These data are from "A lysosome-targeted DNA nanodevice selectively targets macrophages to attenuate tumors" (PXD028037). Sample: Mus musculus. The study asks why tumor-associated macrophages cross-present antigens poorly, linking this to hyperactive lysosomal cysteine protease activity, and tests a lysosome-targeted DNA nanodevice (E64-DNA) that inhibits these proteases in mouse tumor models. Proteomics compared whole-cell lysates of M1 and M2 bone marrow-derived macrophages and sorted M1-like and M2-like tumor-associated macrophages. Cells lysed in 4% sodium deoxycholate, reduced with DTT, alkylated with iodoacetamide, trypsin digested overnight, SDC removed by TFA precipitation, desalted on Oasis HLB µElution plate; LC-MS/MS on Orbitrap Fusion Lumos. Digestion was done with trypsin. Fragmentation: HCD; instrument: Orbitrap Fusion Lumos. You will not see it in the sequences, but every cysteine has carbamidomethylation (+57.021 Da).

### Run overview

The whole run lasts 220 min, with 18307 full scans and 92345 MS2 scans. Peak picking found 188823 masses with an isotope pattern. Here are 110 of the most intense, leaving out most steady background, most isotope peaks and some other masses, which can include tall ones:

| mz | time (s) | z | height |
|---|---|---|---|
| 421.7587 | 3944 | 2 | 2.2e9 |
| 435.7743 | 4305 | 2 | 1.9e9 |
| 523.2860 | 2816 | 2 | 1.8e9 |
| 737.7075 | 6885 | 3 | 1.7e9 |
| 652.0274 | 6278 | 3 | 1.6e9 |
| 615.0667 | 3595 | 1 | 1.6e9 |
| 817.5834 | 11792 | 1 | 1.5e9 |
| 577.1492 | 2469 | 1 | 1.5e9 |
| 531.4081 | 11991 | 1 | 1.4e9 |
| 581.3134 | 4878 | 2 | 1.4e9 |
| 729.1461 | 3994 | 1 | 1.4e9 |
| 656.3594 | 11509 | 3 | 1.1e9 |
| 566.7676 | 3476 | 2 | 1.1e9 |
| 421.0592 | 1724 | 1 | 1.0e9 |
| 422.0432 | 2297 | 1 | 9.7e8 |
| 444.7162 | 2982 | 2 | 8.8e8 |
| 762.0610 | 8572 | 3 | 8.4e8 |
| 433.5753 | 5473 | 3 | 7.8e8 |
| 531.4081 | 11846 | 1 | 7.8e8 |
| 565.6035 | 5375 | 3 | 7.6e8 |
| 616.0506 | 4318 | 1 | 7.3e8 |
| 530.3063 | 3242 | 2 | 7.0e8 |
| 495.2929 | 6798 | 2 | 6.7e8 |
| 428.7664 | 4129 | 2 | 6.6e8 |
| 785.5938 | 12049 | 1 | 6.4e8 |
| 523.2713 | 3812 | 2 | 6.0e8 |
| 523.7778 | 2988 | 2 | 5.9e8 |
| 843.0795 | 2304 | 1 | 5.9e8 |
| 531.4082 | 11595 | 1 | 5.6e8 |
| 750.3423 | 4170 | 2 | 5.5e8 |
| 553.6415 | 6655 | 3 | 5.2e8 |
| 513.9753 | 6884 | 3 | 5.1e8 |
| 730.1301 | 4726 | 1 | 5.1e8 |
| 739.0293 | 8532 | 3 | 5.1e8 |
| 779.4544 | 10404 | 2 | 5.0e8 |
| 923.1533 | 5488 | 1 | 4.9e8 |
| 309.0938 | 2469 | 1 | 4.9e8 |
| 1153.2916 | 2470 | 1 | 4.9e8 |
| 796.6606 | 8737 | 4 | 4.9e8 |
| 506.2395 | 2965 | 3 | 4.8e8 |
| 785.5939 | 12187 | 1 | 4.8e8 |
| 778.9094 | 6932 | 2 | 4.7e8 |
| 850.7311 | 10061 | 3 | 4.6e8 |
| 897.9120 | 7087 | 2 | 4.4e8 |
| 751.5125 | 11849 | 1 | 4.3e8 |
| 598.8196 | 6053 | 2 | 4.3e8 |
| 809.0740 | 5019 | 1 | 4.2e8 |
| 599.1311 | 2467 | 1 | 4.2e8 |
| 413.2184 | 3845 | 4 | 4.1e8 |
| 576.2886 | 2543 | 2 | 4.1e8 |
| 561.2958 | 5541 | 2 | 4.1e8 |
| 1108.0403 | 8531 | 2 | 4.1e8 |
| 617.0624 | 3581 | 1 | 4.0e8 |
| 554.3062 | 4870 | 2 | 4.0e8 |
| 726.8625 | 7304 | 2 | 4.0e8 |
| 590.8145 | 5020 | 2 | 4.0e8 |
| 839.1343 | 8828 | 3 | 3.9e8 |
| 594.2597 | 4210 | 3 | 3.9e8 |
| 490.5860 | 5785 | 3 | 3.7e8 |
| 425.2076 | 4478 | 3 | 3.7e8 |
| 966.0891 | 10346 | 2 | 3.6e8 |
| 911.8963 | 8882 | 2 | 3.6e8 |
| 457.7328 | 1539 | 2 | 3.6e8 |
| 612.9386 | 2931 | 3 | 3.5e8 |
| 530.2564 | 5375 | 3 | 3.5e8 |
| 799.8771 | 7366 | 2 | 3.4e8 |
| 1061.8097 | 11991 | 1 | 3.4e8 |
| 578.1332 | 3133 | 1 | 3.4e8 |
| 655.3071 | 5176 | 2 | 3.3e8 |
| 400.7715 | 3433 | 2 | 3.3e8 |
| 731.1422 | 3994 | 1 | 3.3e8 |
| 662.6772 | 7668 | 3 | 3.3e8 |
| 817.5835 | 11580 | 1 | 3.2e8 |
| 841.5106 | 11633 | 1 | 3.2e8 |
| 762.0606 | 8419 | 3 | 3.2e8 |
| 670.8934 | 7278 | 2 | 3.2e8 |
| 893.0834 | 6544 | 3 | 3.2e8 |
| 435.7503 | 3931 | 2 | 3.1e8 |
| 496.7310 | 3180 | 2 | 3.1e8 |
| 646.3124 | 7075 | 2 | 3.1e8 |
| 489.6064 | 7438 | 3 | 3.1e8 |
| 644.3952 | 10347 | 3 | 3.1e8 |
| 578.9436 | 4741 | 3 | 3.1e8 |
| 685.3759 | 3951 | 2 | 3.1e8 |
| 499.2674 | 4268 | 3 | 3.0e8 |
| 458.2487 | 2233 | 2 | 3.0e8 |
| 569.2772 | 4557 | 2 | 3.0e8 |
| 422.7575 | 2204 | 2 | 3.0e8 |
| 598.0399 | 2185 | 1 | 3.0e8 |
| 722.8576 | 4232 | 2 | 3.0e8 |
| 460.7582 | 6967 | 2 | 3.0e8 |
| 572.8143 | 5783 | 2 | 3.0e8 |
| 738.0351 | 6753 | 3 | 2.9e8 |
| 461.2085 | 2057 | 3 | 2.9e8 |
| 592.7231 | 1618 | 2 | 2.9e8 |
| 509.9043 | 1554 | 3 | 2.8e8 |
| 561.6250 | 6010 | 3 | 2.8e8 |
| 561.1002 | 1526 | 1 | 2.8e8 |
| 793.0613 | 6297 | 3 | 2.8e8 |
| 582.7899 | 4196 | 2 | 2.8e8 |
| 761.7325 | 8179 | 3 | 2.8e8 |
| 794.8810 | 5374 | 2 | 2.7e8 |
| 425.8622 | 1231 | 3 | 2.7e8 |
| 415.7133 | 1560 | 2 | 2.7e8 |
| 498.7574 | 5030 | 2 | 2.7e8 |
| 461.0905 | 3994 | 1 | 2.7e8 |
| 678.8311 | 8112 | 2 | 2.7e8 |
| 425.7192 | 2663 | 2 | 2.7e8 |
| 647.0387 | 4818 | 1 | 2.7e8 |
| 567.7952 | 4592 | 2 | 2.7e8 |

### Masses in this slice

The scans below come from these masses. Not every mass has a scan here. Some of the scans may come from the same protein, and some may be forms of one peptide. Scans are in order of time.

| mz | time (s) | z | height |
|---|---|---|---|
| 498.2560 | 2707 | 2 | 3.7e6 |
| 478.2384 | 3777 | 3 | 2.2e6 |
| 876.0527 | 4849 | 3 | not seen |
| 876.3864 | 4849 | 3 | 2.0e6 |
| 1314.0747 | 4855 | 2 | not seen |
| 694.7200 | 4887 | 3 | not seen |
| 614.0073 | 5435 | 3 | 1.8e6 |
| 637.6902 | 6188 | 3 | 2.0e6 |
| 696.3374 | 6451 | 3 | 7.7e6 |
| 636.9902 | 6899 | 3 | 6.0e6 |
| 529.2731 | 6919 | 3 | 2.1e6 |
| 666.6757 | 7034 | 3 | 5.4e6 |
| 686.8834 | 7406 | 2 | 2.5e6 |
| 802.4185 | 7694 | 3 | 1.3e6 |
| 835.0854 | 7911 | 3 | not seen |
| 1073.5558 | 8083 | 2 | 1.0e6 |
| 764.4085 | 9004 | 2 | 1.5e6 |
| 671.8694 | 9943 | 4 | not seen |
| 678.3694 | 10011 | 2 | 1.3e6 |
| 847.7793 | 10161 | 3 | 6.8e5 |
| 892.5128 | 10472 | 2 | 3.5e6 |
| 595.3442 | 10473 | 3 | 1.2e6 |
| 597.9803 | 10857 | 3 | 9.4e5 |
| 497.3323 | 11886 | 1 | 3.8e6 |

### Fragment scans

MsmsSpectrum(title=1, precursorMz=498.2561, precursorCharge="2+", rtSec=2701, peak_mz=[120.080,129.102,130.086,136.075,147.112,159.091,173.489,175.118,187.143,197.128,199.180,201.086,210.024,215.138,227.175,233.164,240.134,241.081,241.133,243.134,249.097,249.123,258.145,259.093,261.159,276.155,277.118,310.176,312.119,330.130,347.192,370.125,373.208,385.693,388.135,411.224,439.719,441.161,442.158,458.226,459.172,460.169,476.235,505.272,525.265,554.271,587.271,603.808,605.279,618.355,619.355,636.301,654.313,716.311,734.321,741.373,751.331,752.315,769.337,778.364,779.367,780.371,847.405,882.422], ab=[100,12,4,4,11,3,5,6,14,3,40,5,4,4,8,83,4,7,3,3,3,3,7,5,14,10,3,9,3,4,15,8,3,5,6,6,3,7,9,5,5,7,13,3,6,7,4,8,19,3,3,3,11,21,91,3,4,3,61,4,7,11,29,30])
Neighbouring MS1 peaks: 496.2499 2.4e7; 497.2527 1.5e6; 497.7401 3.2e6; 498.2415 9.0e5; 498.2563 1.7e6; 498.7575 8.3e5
Peaks accounted for:
y1: 147.112
y2: 310.176
y3: 411.224
y4: 525.265
y5: 654.313
y6: 769.337
y7: 882.422
b2: 227.175
y1-H2O: 129.102
y1-NH3: 130.086
y5-H2O: 636.301
y6-H2O: 751.331
y6-NH3: 752.315
a2: 199.180
int. DENT: 460.169
imm Y: 136.075
Assignment: ILDENTYK
Estimated probability: 99%
Not ruled out: -

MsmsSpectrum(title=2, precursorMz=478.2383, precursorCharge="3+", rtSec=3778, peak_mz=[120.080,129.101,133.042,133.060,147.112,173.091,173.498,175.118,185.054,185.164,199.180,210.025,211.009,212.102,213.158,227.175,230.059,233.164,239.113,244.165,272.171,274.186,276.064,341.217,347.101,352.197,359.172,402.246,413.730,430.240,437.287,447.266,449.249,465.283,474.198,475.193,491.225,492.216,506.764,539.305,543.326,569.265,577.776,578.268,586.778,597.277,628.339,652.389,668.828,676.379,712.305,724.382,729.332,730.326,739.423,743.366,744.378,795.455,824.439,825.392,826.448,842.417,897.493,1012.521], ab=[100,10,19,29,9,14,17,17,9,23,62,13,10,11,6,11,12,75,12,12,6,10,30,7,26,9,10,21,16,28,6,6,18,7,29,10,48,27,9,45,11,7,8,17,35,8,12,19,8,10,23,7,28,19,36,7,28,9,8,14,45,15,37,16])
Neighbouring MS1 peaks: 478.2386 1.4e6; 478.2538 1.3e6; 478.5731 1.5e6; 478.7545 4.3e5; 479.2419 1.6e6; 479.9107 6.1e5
Peaks accounted for:
y1: 175.118
y2: 274.186
y3: 402.246
y4: 539.305
y5: 652.389
y6: 739.423
y7: 826.448
y7++: 413.730
y8: 897.493
y8++: 449.249
y9: 1012.521
y9++: 506.764
y10++: 586.778
y10-H2O++: 577.776
y10-NH3++: 578.268
a2: 233.164
int. CD: 276.064
int. CDA: 347.101
imm F: 120.080
imm C(cam): 133.042
Assignment: FICDASSLHQVR
Estimated probability: 99%
Not ruled out: -

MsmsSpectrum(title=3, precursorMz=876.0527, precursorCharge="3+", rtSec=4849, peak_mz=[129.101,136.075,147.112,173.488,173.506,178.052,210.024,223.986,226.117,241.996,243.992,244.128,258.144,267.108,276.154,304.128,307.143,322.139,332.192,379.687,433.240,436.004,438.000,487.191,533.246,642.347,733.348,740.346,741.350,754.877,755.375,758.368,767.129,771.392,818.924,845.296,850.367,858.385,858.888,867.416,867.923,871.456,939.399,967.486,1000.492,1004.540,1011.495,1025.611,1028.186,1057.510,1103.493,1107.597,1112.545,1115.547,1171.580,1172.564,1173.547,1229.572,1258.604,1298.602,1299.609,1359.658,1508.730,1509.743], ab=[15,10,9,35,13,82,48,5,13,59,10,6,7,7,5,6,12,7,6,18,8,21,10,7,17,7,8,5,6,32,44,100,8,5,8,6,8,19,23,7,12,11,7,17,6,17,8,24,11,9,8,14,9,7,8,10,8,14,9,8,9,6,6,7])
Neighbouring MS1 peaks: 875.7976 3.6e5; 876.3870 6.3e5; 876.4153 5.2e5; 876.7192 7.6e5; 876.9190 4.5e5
Peaks accounted for:
y1: 147.112
y2: 276.154
y6: 758.368
y6++: 379.687
y7: 871.456
y8: 1000.492
y9: 1057.510
y10: 1172.564
y11: 1229.572
y15++: 858.385
y1-H2O: 129.101
y2-H2O: 258.144
y6-H2O: 740.346
y6-NH3: 741.350
y19-NH3++: 1103.493
b6-H2O: 533.246
b8-H2O: 733.348
int. SSF-H2O: 304.128
int. SSF: 322.139
y15++ M+1: 858.888
Assignment: AASSSFVTCPTCQGN[Deamidated]GEIPQEQEK
Estimated probability: 85%
Not ruled out: -

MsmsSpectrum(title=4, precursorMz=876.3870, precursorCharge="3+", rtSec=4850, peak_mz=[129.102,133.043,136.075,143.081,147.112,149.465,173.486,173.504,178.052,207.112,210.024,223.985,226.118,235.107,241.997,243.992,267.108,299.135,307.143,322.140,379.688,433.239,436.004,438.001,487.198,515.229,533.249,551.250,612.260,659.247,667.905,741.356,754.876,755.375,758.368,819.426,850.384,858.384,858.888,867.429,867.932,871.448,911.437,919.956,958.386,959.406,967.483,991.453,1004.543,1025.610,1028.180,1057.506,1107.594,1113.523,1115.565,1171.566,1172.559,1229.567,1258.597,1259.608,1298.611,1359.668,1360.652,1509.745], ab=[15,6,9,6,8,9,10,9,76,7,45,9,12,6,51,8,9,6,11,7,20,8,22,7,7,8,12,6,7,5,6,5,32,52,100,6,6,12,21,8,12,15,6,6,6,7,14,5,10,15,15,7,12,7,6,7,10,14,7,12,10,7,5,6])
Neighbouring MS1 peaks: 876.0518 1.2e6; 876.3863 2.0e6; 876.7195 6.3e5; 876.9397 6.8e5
Peaks accounted for:
y1: 147.112
y4: 533.249
y6: 758.368
y6++: 379.688
y7: 871.448
y9: 1057.506
y10: 1172.559
y11: 1229.567
y15++: 858.384
b2: 143.081
b6: 551.250
y1-H2O: 129.102
b4-H2O: 299.135
int. SSF: 322.140
int. PTCQ: 487.198
int. PQEQE: 612.260
int. PTCQGN[Deamidated]: 659.247
imm C(cam): 133.043
y15++ M+1: 858.888
Assignment: AASSSFVTCPTCQGN[Deamidated]GEIPQEQEK at M+1
Estimated probability: 90%
Not ruled out: -

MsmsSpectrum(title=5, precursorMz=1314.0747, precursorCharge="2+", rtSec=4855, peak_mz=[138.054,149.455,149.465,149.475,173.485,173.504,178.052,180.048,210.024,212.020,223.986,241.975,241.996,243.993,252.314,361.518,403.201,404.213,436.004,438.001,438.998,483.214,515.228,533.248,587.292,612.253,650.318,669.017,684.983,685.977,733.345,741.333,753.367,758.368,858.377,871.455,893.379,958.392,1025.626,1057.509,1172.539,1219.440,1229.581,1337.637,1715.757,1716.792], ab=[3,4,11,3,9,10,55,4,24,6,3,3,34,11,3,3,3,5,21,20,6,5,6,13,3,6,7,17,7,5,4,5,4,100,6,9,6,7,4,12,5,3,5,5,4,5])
Peaks accounted for:
y3: 404.213
y4: 533.248
y6: 758.368
y7: 871.455
y9: 1057.509
y10: 1172.539
y11: 1229.581
y15: 1715.757
y15++: 858.377
b7: 650.318
y6-NH3: 741.333
b8-H2O: 733.345
b9-H2O: 893.379
Assignment: AASSSFVTCPTCQGN[Deamidated]GEIPQEQEK at M+1
Estimated probability: 90%
Not ruled out: -

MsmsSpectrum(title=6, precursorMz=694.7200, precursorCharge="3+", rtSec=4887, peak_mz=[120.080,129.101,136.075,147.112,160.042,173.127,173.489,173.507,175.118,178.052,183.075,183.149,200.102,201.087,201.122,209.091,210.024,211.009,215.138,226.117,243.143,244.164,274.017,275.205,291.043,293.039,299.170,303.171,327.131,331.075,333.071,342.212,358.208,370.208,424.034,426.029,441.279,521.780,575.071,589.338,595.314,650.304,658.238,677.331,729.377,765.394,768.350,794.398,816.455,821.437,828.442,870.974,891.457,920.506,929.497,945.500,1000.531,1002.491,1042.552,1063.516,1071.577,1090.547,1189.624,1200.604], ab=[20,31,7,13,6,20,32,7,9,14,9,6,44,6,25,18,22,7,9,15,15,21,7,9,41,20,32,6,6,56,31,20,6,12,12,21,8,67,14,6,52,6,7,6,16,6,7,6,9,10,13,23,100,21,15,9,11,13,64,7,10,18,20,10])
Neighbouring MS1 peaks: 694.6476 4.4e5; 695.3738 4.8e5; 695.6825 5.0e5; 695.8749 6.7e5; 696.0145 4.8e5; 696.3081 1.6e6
Peaks accounted for:
y1: 147.112
y2: 244.164
y3: 358.208
y6: 729.377
y7: 828.442
y8: 929.497
y9: 1000.531
y10: 1071.577
y11: 1200.604
y15++: 821.437
y16++: 870.974
y17++: 920.506
b2: 243.143
b3: 342.212
b4: 441.279
y1-H2O: 129.101
b2-NH3: 226.117
Assignment: NKVVIAEKEAATVEELNPK
Estimated probability: 99%
Not ruled out: -
Further peaks fit a co-eluting peptide: AQVAQPGGDTIFGK (2+), giving b2 200.102, b3 299.170, b4 370.208, y8 794.398, y9 891.457, y11 1090.547, y12 1189.624

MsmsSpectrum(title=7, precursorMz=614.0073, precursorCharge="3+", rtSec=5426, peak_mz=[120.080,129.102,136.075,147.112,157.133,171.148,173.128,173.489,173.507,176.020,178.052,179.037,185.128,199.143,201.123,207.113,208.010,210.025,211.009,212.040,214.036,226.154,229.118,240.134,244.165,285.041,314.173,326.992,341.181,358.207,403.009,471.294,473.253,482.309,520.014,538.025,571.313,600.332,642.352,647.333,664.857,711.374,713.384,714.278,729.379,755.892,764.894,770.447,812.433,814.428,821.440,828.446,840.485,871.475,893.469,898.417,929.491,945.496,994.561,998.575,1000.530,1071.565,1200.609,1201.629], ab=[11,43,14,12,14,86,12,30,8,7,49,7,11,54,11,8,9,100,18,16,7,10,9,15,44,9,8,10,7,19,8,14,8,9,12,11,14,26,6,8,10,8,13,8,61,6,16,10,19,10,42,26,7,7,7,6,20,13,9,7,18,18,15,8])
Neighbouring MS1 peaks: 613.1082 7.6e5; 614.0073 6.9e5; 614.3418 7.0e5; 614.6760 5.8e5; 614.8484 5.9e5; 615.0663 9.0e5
Compared with scan 6, the neutral mass is about 242.14 Da lighter. Shared peaks include scan 6's y3, y6, y7, y8, y9, y10, y11 and y15++. Shifted by that mass: scan 6's b4 to 199.143 (b2 here).
Peaks accounted for:
y1: 147.112
y2: 244.165
y3: 358.207
y4: 471.294
y5: 600.332
y6: 729.379
y7: 828.446
y8: 929.491
y9: 1000.530
y10: 1071.565
y11: 1200.609
y12++: 664.857
y14++: 764.894
y15++: 821.440
b2: 199.143
b8: 840.485
y1-H2O: 129.102
y2-H2O: 226.154
y3-NH3: 341.181
y6-H2O: 711.374
y14-H2O++: 755.892
y15-H2O++: 812.433
b10-H2O: 994.561
a2: 171.148
int. IA-CO: 157.133
int. TV-CO: 173.128
int. IA: 185.128
int. TV: 201.123
int. VE: 229.118
int. IAE: 314.173
Assignment: VVIAEKEAATVEELNPK
Estimated probability: 99%
Not ruled out: -

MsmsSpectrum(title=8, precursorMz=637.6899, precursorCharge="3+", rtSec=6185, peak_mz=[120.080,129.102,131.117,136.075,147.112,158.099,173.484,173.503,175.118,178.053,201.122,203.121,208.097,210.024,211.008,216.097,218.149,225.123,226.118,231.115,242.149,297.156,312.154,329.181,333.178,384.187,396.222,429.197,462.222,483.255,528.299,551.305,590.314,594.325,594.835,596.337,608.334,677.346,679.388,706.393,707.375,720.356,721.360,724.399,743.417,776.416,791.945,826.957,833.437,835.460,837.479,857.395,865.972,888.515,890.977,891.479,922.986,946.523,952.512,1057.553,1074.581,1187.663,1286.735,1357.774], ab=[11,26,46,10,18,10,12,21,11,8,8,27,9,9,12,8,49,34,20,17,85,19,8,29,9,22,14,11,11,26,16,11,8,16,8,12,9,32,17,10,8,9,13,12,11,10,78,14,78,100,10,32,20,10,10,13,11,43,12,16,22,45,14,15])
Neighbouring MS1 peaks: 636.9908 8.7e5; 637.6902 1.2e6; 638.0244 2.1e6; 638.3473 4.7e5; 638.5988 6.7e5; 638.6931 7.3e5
Peaks accounted for:
y1: 147.112
y2: 218.149
y3: 333.178
y4: 462.222
y5: 590.314
y6: 677.346
y7: 776.416
y8: 833.437
y9: 946.523
y10: 1074.581
y11: 1187.663
y12: 1286.735
y13: 1357.774
y13++: 679.388
y14++: 743.417
y15++: 791.945
y15+++: 528.299
y16++: 835.460
b2: 242.149
b3: 329.181
b7: 724.399
b8: 837.479
y1-H2O: 129.102
y2-NH3: 201.122
y10-NH3: 1057.553
y17-NH3++: 890.977
b2-NH3: 225.123
b3-NH3: 312.154
b7-H2O: 706.393
b7-NH3: 707.375
int. QS: 216.097
int. PQ: 226.118
int. PQA: 297.156
int. SPQA: 384.187
int. PQAV: 396.222
y17-NH3++ M+1: 891.479
Assignment: LQSPQAVLQLGVSKEDAK
Estimated probability: 99%
Not ruled out: -

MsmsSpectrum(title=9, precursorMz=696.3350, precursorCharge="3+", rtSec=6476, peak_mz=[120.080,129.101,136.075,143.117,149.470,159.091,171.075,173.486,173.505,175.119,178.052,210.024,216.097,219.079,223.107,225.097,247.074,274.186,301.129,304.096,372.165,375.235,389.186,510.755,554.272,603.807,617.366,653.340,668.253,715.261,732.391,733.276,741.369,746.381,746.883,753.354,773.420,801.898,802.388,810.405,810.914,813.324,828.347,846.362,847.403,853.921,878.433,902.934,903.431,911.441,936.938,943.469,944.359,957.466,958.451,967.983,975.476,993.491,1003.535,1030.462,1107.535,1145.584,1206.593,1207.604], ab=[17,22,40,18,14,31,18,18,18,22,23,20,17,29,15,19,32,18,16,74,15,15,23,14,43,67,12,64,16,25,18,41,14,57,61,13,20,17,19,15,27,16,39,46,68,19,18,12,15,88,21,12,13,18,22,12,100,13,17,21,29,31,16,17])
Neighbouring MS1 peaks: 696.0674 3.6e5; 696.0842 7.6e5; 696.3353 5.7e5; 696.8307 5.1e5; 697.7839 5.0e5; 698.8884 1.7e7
Peaks accounted for:
y1: 175.119
y6: 773.420
y16++: 975.476
b2: 301.129
b6: 813.324
imm F: 120.080
imm Y: 136.075
Assignment: HYFYSDLPAGYQITQQR
Estimated probability: 45%
Not ruled out: -
Further peaks fit a co-eluting peptide: DMGIQDDELSLR (2+), giving b2 247.074, b3 304.096, y3 375.235, y6 732.391, y10 1145.584

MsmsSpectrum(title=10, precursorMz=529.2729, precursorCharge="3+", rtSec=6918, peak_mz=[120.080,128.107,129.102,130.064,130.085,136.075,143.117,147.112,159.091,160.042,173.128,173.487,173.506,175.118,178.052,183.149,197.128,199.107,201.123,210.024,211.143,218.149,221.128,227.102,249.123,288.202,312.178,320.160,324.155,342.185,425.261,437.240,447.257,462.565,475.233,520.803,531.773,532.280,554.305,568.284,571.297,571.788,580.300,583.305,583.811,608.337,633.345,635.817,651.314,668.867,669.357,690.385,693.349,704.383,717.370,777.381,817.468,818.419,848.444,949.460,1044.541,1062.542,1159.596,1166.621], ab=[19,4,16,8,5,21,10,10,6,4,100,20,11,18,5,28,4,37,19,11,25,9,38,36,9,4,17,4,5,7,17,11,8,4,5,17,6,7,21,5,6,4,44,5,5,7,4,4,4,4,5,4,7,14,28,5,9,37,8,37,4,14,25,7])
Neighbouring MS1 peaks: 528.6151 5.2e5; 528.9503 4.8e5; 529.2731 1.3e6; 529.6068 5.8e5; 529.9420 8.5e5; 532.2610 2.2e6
Peaks accounted for:
y1: 175.118
y2: 312.178
y3: 425.261
y4: 554.305
y5: 717.370
y6: 818.419
y7: 949.460
y7++: 475.233
y8: 1062.542
y8++: 531.773
y9: 1159.596
y9++: 580.300
y11++: 693.349
y11+++: 462.565
b2: 201.123
y8-H2O: 1044.541
y9-H2O++: 571.297
y9-NH3++: 571.788
y10-H2O++: 635.817
a2: 173.128
int. LP-CO: 183.149
int. PE-CO: 199.107
int. LP: 211.143
int. PE: 227.102
int. PEP: 324.155
int. PLM: 342.185
int. LPEP: 437.240
int. PEPLM: 568.284
imm Y: 136.075
Assignment: SLPEPLMTYELHR
Estimated probability: 99%
Not ruled out: -

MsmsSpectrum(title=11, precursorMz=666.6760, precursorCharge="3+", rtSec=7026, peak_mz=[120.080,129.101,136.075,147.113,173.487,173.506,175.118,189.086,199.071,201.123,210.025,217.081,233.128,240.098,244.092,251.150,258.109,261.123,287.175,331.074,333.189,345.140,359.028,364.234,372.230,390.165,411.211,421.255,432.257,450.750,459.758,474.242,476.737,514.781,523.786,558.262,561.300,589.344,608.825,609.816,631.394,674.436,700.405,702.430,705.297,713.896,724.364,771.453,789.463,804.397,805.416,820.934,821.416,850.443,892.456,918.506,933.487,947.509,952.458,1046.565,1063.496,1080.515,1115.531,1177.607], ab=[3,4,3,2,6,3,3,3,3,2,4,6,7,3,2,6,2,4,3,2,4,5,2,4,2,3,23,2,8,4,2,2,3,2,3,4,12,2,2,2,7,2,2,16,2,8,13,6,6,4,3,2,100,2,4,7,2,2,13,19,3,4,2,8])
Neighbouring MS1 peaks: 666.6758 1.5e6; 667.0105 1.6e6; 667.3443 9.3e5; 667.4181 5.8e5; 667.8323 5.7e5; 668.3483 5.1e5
Peaks accounted for:
y1: 175.118
y3: 333.189
y4: 432.257
y5: 561.300
y6: 724.364
y7: 821.416
y7++: 411.211
y8: 952.458
y8++: 476.737
y9: 1080.515
b2: 251.150
b3: 364.234
b4: 421.255
b6: 631.394
b7: 702.430
b8: 789.463
b9: 918.506
b9++: 459.758
b10: 1046.565
b10++: 523.786
b11: 1177.607
y7-NH3: 804.397
y9-NH3: 1063.496
b8-H2O: 771.453
b9-H2O++: 450.750
b10-H2O++: 514.781
a7: 674.436
int. SE-CO: 189.086
int. SE-H2O: 199.071
int. SE: 217.081
int. PY-CO: 233.128
int. EQ-H2O: 240.098
int. EQ: 258.109
int. PY: 261.123
int. SEQ: 345.140
int. PYE: 390.165
imm Y: 136.075
Assignment: LHIGPLASEQMPYEVASR
Estimated probability: 99%
Not ruled out: -

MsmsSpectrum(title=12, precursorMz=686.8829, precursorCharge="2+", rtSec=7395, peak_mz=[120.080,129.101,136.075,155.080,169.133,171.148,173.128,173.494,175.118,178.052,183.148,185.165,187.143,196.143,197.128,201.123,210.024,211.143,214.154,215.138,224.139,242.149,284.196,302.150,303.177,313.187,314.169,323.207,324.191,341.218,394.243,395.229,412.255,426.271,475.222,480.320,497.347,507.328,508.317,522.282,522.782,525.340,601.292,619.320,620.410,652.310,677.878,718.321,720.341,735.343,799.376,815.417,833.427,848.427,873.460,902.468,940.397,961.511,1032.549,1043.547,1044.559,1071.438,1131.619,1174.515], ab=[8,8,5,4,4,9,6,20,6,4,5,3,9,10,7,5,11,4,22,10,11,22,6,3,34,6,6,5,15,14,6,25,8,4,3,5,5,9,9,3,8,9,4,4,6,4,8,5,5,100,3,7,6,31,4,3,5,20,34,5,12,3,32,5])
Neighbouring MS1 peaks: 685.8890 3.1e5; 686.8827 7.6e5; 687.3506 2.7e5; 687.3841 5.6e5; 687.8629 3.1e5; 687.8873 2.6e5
Peaks accounted for:
y1: 175.118
y2: 303.177
y4: 475.222
y6: 735.343
y7: 848.427
y8: 961.511
y9: 1032.549
y10: 1131.619
b2: 242.149
b3: 341.218
b4: 412.255
b5: 525.340
y6-NH3: 718.321
b2-H2O: 224.139
b3-H2O: 323.207
b3-NH3: 324.191
b4-H2O: 394.243
b4-NH3: 395.229
b5-H2O: 507.328
b5-NH3: 508.317
b6-H2O: 620.410
a2: 214.154
a5: 497.347
parent-H2O++: 677.878
int. IP-CO: 183.148
int. IP: 211.143
int. LVA: 284.196
imm Y: 136.075
Assignment: QLVALIPYGDQR
Estimated probability: 99%
Not ruled out: -

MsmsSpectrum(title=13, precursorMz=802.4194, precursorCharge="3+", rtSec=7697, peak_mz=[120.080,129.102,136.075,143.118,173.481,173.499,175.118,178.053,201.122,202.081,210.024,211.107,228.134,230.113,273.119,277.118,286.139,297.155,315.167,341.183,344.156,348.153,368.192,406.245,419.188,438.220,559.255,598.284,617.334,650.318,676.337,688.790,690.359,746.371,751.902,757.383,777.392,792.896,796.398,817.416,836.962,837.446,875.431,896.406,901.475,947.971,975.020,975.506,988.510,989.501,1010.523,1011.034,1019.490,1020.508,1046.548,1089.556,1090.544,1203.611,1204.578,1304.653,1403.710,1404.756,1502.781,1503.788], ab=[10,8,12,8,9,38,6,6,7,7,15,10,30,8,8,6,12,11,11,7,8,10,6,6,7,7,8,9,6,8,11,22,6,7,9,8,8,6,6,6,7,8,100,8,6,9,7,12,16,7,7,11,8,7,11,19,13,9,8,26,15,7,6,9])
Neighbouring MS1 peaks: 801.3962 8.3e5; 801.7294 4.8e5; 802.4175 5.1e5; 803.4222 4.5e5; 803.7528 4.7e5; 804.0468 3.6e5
Peaks accounted for:
y3: 406.245
y5: 650.318
y7: 875.431
y7++: 438.220
y8: 988.510
y9: 1089.556
y10: 1203.611
y11: 1304.653
y12: 1403.710
y13: 1502.781
y13++: 751.902
y15++: 836.962
y16++: 901.475
y17++: 975.020
y18++: 1010.523
b2: 228.134
b3: 315.167
y1-H2O: 129.102
b2-NH3: 211.107
b3-H2O: 297.155
b4-H2O: 368.192
int. VT: 201.122
int. NS: 202.081
int. SAA: 230.113
int. NSA: 273.119
int. FE: 277.118
int. NSAA: 344.156
int. AFE: 348.153
int. PQEDK: 598.284
imm F: 120.080
y18++ M+1: 1011.034
y13 M+1: 1503.788
Assignment: INSAAFEAVVVTNTIPQEDKMK
Estimated probability: 99%
Not ruled out: -

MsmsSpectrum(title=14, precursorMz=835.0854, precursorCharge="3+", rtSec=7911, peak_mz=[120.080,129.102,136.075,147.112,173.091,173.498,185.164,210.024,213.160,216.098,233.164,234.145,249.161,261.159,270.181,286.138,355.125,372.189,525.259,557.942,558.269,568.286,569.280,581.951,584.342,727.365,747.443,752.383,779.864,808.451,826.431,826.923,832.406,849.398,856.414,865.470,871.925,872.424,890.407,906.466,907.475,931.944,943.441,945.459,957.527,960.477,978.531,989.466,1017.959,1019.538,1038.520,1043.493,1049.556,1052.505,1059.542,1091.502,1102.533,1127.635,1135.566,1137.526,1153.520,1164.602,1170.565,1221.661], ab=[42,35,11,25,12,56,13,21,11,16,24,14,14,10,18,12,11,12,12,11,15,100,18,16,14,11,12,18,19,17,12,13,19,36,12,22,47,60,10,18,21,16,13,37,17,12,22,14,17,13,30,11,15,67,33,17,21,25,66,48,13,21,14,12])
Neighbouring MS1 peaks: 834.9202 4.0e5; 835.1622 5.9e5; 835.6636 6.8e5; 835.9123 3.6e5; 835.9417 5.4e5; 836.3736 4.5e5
Peaks accounted for:
y1: 147.112
y7: 832.406
y8: 960.477
y9: 1091.502
b2: 173.091
b4: 372.189
b6: 584.342
y1-H2O: 129.102
y8-NH3: 943.441
b10-H2O: 1038.520
Assignment: TAAQIVSEQQLELMQDQEALEK at M+1
Estimated probability: 90%
Not ruled out: -

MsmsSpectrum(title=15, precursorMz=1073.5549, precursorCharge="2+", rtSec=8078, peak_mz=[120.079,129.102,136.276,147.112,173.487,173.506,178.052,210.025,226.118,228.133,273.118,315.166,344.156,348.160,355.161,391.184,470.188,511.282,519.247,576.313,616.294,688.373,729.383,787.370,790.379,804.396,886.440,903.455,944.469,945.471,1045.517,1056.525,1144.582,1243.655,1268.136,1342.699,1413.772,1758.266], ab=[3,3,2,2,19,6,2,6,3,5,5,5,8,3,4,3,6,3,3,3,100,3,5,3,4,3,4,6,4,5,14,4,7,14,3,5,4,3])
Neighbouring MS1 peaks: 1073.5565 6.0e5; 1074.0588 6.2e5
Relative to scan 13, this peptide measures about 259.14 Da lighter. The peaks in common include that scan's b2 and b3. Moved by the same mass: scan 13's y5 to 391.184 (y3 here), y7 to 616.294 (y5 here), y8 to 729.383 (y6 here), y10 to 944.469 (y8 here), y11 to 1045.517 (y9 here).
Peaks accounted for:
y1: 147.112
y3: 391.184
y4: 519.247
y5: 616.294
y6: 729.383
y8: 944.469
y9: 1045.517
y10: 1144.582
y11: 1243.655
y12: 1342.699
y13: 1413.772
b2: 228.133
b3: 315.166
b8: 804.396
b9: 903.455
y1-H2O: 129.102
b8-NH3: 787.370
b9-NH3: 886.440
int. PQ: 226.118
int. NSA: 273.118
int. NSAA: 344.156
int. PQE: 355.161
int. PQED: 470.188
imm F: 120.079
y8 M+1: 945.471
Assignment: INSAAFEAVVVTNTIPQEDK
Estimated probability: 99%
Not ruled out: -

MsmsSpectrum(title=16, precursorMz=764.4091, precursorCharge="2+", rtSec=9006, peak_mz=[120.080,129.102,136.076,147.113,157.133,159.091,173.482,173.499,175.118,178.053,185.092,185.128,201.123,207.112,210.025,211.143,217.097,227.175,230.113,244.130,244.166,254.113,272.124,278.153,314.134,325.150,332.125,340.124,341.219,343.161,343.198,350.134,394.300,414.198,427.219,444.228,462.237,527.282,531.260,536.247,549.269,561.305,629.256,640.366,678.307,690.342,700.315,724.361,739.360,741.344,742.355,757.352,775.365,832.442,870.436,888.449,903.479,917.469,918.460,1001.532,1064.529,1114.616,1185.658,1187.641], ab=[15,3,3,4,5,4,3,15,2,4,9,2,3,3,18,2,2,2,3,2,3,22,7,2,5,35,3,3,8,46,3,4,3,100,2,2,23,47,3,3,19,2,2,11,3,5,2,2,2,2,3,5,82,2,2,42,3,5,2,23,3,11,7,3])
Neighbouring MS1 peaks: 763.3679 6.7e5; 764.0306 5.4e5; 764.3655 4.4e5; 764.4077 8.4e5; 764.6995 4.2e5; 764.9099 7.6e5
Peaks accounted for:
y1: 147.113
y2: 278.153
y4: 462.237
y5: 549.269
y6: 678.307
y7: 775.365
y8: 888.449
y9: 1001.532
y10: 1114.616
y11: 1185.658
b2: 185.092
b3: 272.124
b4: 343.161
b5: 414.198
b6: 527.282
b7: 640.366
y1-H2O: 129.102
y4-H2O: 444.228
y5-H2O: 531.260
y7-H2O: 757.352
y8-H2O: 870.436
b3-H2O: 254.113
b4-H2O: 325.150
a3: 244.130
int. AL-CO: 157.133
int. AL: 185.128
int. LP: 211.143
int. LI: 227.175
int. ASA: 230.113
int. PES: 314.134
int. SAAL: 343.198
int. LPES: 427.219
int. PESPSM: 629.256
Assignment: [Acetyl]-AASAALILPESPSMK
Estimated probability: 99%
Not ruled out: -

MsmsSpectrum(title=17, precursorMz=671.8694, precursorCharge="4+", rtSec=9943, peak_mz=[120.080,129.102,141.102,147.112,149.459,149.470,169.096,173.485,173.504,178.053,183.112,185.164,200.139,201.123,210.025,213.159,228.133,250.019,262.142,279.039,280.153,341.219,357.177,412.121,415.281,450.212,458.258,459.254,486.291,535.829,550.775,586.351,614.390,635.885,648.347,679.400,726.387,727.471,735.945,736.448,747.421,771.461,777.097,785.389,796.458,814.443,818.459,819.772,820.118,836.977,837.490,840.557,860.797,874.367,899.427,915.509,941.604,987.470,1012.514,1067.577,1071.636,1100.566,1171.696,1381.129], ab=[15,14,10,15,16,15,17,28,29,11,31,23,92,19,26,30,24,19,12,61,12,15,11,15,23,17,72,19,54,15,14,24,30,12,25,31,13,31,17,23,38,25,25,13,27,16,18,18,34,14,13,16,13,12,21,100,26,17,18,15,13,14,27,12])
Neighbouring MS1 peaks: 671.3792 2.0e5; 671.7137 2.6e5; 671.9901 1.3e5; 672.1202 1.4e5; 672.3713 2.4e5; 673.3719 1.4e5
Peaks accounted for:
y1: 147.112
y4: 486.291
y5: 614.390
y6: 727.471
y7: 840.557
y8: 941.604
y9++: 535.829
y10: 1171.696
y10++: 586.351
y11++: 635.885
y12++: 679.400
y13++: 735.945
y14++: 771.461
y15++: 836.977
y21+++: 819.772
b2: 228.133
b3: 357.177
b7: 899.427
b7++: 450.212
b8: 1012.514
y1-H2O: 129.102
a2: 200.139
y13++ M+1: 736.448
Assignment: NLEEQREIMALSVTETLIKPLEK
Estimated probability: 99%
Not ruled out: -

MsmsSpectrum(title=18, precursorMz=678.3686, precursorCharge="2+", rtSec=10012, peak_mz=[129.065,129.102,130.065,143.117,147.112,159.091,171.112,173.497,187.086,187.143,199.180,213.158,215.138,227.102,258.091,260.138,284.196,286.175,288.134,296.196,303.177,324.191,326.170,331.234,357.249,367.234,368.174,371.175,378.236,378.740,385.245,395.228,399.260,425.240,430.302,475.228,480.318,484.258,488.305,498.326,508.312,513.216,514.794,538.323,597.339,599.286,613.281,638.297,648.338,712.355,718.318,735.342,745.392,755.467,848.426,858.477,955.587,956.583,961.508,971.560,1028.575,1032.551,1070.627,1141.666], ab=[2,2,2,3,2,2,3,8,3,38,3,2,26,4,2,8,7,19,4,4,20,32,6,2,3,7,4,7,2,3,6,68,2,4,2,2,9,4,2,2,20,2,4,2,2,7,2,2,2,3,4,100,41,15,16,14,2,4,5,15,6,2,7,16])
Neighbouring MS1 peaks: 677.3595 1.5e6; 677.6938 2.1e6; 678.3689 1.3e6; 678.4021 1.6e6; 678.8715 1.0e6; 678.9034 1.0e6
Relative to scan 12, the neutral mass is about 17.03 Da lighter. Recurring here: scan 12's y2, y4, y6, y7, y8 and y9. Moved by the same mass: scan 12's b3 to 324.191, b4 to 395.228, b5 to 508.312.
Peaks accounted for:
y2: 303.177
y4: 475.228
y6: 735.342
y6++: 368.174
y7: 848.426
y8: 961.508
y9: 1032.551
b3: 324.191
b4: 395.228
b5: 508.312
y6-NH3: 718.318
a3: 296.196
a4: 367.234
a5: 480.318
int. VA-CO: 143.117
int. VA: 171.112
int. LV: 213.158
int. LVA: 284.196
Assignment: [Gln->pyro-Glu]-QLVALIPYGDQR
Estimated probability: 99%
Not ruled out: -
Further peaks fit a co-eluting peptide: TWGADVVNMTTVPEVVLAK (3+), giving y1 147.112, b2 288.134, y3 331.234, y4 430.302, y7 755.467, y9 955.587

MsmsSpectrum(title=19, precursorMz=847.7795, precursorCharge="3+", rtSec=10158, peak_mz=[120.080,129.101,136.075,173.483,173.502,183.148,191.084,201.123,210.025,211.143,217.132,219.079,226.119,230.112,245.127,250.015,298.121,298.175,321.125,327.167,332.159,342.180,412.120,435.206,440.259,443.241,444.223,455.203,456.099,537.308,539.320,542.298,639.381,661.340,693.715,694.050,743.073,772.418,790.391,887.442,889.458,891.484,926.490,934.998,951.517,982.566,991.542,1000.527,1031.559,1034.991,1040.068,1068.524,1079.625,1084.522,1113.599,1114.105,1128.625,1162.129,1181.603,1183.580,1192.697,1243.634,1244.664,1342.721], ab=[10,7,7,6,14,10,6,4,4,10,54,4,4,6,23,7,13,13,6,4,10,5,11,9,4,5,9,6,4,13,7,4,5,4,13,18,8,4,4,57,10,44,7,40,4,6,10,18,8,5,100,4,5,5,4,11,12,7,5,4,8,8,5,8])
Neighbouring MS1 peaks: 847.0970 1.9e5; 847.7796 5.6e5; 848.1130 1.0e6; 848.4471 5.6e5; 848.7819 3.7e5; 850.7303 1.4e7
Peaks accounted for:
y5: 661.340
y6: 790.391
y7: 887.442
y7++: 444.223
y8: 1000.527
y9: 1128.625
y10: 1243.634
y11: 1342.721
y16++: 891.484
y17++: 934.998
y18++: 991.542
y19++: 1040.068
y20++: 1113.599
y21++: 1162.129
b2: 219.079
y17-NH3++: 926.490
y19-NH3++: 1031.559
b3-H2O: 298.121
b11-H2O: 1068.524
b12-H2O: 1181.603
a2: 191.084
int. PL-CO: 183.148
int. LS: 201.123
int. PL: 211.143
int. PF-CO: 217.132
int. AAS: 230.112
int. PF: 245.127
int. PLS: 298.175
int. SPAA: 327.167
int. SPF: 332.159
int. PFP: 342.180
int. PAASIV: 539.320
int. PFPLS: 542.298
imm F: 120.080
y20++ M+1: 1114.105
Assignment: MSPFPLSPAASIVDKLPECVINR
Estimated probability: 99%
Not ruled out: -

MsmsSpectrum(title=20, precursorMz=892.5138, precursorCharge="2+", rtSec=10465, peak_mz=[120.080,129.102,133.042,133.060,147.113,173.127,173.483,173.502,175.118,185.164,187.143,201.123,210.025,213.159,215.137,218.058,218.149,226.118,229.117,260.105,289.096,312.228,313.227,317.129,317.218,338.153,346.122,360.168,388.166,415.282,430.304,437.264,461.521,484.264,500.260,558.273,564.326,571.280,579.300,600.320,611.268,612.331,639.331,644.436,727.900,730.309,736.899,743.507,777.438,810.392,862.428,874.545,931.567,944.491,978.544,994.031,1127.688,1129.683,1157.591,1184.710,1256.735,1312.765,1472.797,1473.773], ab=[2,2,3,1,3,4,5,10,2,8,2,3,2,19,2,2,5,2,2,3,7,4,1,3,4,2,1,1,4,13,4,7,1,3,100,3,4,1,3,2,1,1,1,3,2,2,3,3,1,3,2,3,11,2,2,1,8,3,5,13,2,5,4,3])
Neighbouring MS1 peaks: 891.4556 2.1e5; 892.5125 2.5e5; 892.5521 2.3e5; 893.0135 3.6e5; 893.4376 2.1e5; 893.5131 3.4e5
Peaks accounted for:
y1: 147.113
y2: 218.149
y3: 317.218
y4: 430.304
y6: 644.436
y7: 743.507
y8: 874.545
y9: 931.567
y11: 1127.688
y12: 1184.710
y14: 1312.765
y15: 1472.797
y15++: 736.899
b2: 213.159
b3: 312.228
b6: 600.320
y1-H2O: 129.102
y2-NH3: 201.123
y15-H2O++: 727.900
y16-H2O++: 777.438
b7-H2O: 639.331
a2: 185.164
int. AGP: 226.118
int. CGA: 289.096
int. VCG: 317.129
int. VCGA: 388.166
imm C(cam): 133.042
Assignment: VLVCGAGPVGMVTLLVAK
Estimated probability: 99%
Not ruled out: -

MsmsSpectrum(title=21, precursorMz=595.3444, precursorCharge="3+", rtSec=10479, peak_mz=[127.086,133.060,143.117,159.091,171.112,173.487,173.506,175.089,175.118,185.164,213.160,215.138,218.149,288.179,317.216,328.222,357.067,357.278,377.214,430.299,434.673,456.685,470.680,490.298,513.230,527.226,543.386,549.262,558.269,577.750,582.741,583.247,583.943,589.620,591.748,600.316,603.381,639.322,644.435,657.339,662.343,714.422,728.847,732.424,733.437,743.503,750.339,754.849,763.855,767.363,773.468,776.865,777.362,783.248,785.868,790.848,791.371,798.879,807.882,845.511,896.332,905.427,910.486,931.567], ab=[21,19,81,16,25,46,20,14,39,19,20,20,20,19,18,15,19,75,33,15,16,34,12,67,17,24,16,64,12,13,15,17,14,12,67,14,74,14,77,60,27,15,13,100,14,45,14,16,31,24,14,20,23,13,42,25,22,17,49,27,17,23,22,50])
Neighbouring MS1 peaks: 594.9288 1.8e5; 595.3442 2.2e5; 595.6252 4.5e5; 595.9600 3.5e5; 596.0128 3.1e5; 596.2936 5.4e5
Same neutral mass as scan 20, in a different charge state and at about the same time. Recurring here: scan 20's b2, b6, y2, y3, y4, y6, y7 and y9.
Peaks accounted for:
y2: 218.149
y3: 317.216
y4: 430.299
y5: 543.386
y6: 644.435
y7: 743.503
y9: 931.567
b2: 213.160
b6: 600.316
b7: 657.339
b10: 910.486
b7-H2O: 639.322
a2: 185.164
int. TLL: 328.222
Assignment: VLVCGAGPVGMVTLLVAK
Estimated probability: 99%
Not ruled out: -

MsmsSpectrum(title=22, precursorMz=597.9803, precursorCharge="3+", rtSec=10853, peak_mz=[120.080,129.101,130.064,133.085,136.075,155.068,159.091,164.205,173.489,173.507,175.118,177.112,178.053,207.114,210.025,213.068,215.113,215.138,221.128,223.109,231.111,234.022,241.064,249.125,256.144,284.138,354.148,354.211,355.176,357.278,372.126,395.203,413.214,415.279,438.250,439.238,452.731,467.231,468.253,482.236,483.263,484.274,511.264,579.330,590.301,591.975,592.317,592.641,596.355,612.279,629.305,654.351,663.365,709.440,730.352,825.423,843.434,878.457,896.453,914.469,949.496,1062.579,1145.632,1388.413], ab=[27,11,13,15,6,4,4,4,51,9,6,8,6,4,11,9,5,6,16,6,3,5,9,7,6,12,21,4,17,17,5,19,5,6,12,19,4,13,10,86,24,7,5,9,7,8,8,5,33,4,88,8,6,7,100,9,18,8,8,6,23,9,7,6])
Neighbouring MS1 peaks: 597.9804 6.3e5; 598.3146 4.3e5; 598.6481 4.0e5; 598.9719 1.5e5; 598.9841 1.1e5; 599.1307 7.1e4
Peaks accounted for:
y1: 175.118
y7: 949.496
y8: 1062.579
b6: 730.352
b7: 843.434
b7-H2O: 825.423
parent-H2O+++: 591.975
imm Y: 136.075
imm W: 159.091
Assignment: AVLEMWLSYLQPWR
Estimated probability: 60%
Not ruled out: -

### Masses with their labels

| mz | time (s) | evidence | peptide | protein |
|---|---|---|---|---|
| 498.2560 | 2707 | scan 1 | ILDENTYK | Tmem106a |
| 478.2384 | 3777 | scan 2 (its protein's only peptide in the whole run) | FICDASSLHQVR | Taco1 (rests on one peptide) |
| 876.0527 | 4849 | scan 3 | AASSSFVTCPTCQGN[Deamidated]GEIPQEQEK | Tmem106a |
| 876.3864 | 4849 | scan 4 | AASSSFVTCPTCQGN[Deamidated]GEIPQEQEK at M+1 | Tmem106a |
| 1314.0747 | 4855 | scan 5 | AASSSFVTCPTCQGN[Deamidated]GEIPQEQEK at M+1 | Tmem106a |
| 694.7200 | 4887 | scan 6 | NKVVIAEKEAATVEELNPK | Nap1l4 |
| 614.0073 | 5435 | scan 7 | VVIAEKEAATVEELNPK | Nap1l4 |
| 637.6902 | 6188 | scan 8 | LQSPQAVLQLGVSKEDAK | Commd10 |
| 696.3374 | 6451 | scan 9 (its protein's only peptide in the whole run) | HYFYSDLPAGYQITQQR (only a guess) | Gatb, if the peptide is right (rests on one peptide) |
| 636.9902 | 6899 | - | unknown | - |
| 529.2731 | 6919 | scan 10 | SLPEPLMTYELHR | Arhgap10 |
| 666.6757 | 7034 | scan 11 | LHIGPLASEQMPYEVASR | Tmem106a |
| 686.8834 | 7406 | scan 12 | QLVALIPYGDQR | Tmem106a |
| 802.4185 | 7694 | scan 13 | INSAAFEAVVVTNTIPQEDKMK | Prps2 |
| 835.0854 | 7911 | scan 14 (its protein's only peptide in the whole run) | TAAQIVSEQQLELMQDQEALEK at M+1 | Gatb (rests on one peptide) |
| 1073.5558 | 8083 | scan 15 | INSAAFEAVVVTNTIPQEDK | Prps2 |
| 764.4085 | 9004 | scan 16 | [Acetyl]-AASAALILPESPSMK | Commd10 |
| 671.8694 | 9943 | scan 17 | NLEEQREIMALSVTETLIKPLEK | Arhgap10 |
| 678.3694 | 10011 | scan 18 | [Gln->pyro-Glu]-QLVALIPYGDQR | Tmem106a |
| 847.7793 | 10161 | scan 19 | MSPFPLSPAASIVDKLPECVINR | Arhgap10 |
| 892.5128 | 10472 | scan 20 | VLVCGAGPVGMVTLLVAK | Sord |
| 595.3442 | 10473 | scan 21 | VLVCGAGPVGMVTLLVAK | Sord |
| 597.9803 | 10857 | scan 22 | AVLEMWLSYLQPWR (uncertain) | Smpd4, if the peptide is right |
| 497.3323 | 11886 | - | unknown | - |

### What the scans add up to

- Scans 1, 3, 4, 5, 11, 12 and 18: 4 peptides of Transmembrane protein 106A (Tmem106a, Q8VC04). These scans cover residues 50-85 and 180-205 of its 261 residues.
- Scans 6 and 7: 2 peptides of Nucleosome assembly protein 1-like 4 (Nap1l4, Q78ZA7). These scans cover residues 139-157 of its 375 residues.
- Scans 8 and 16: 2 peptides of COMM domain-containing protein 10 (Commd10, Q8JZY2). These scans cover residues 2-16 and 153-170 of its 202 residues.
- Scans 10, 17 and 19: 3 peptides of Rho GTPase-activating protein 10 (Arhgap10, Q6Y5D8). These scans cover residues 96-118, 465-477 and 709-731 of its 786 residues.
- Scans 13 and 15: 2 peptides of Ribose-phosphate pyrophosphokinase 2 (Prps2, Q9CS42). These scans cover residues 261-282 of its 318 residues.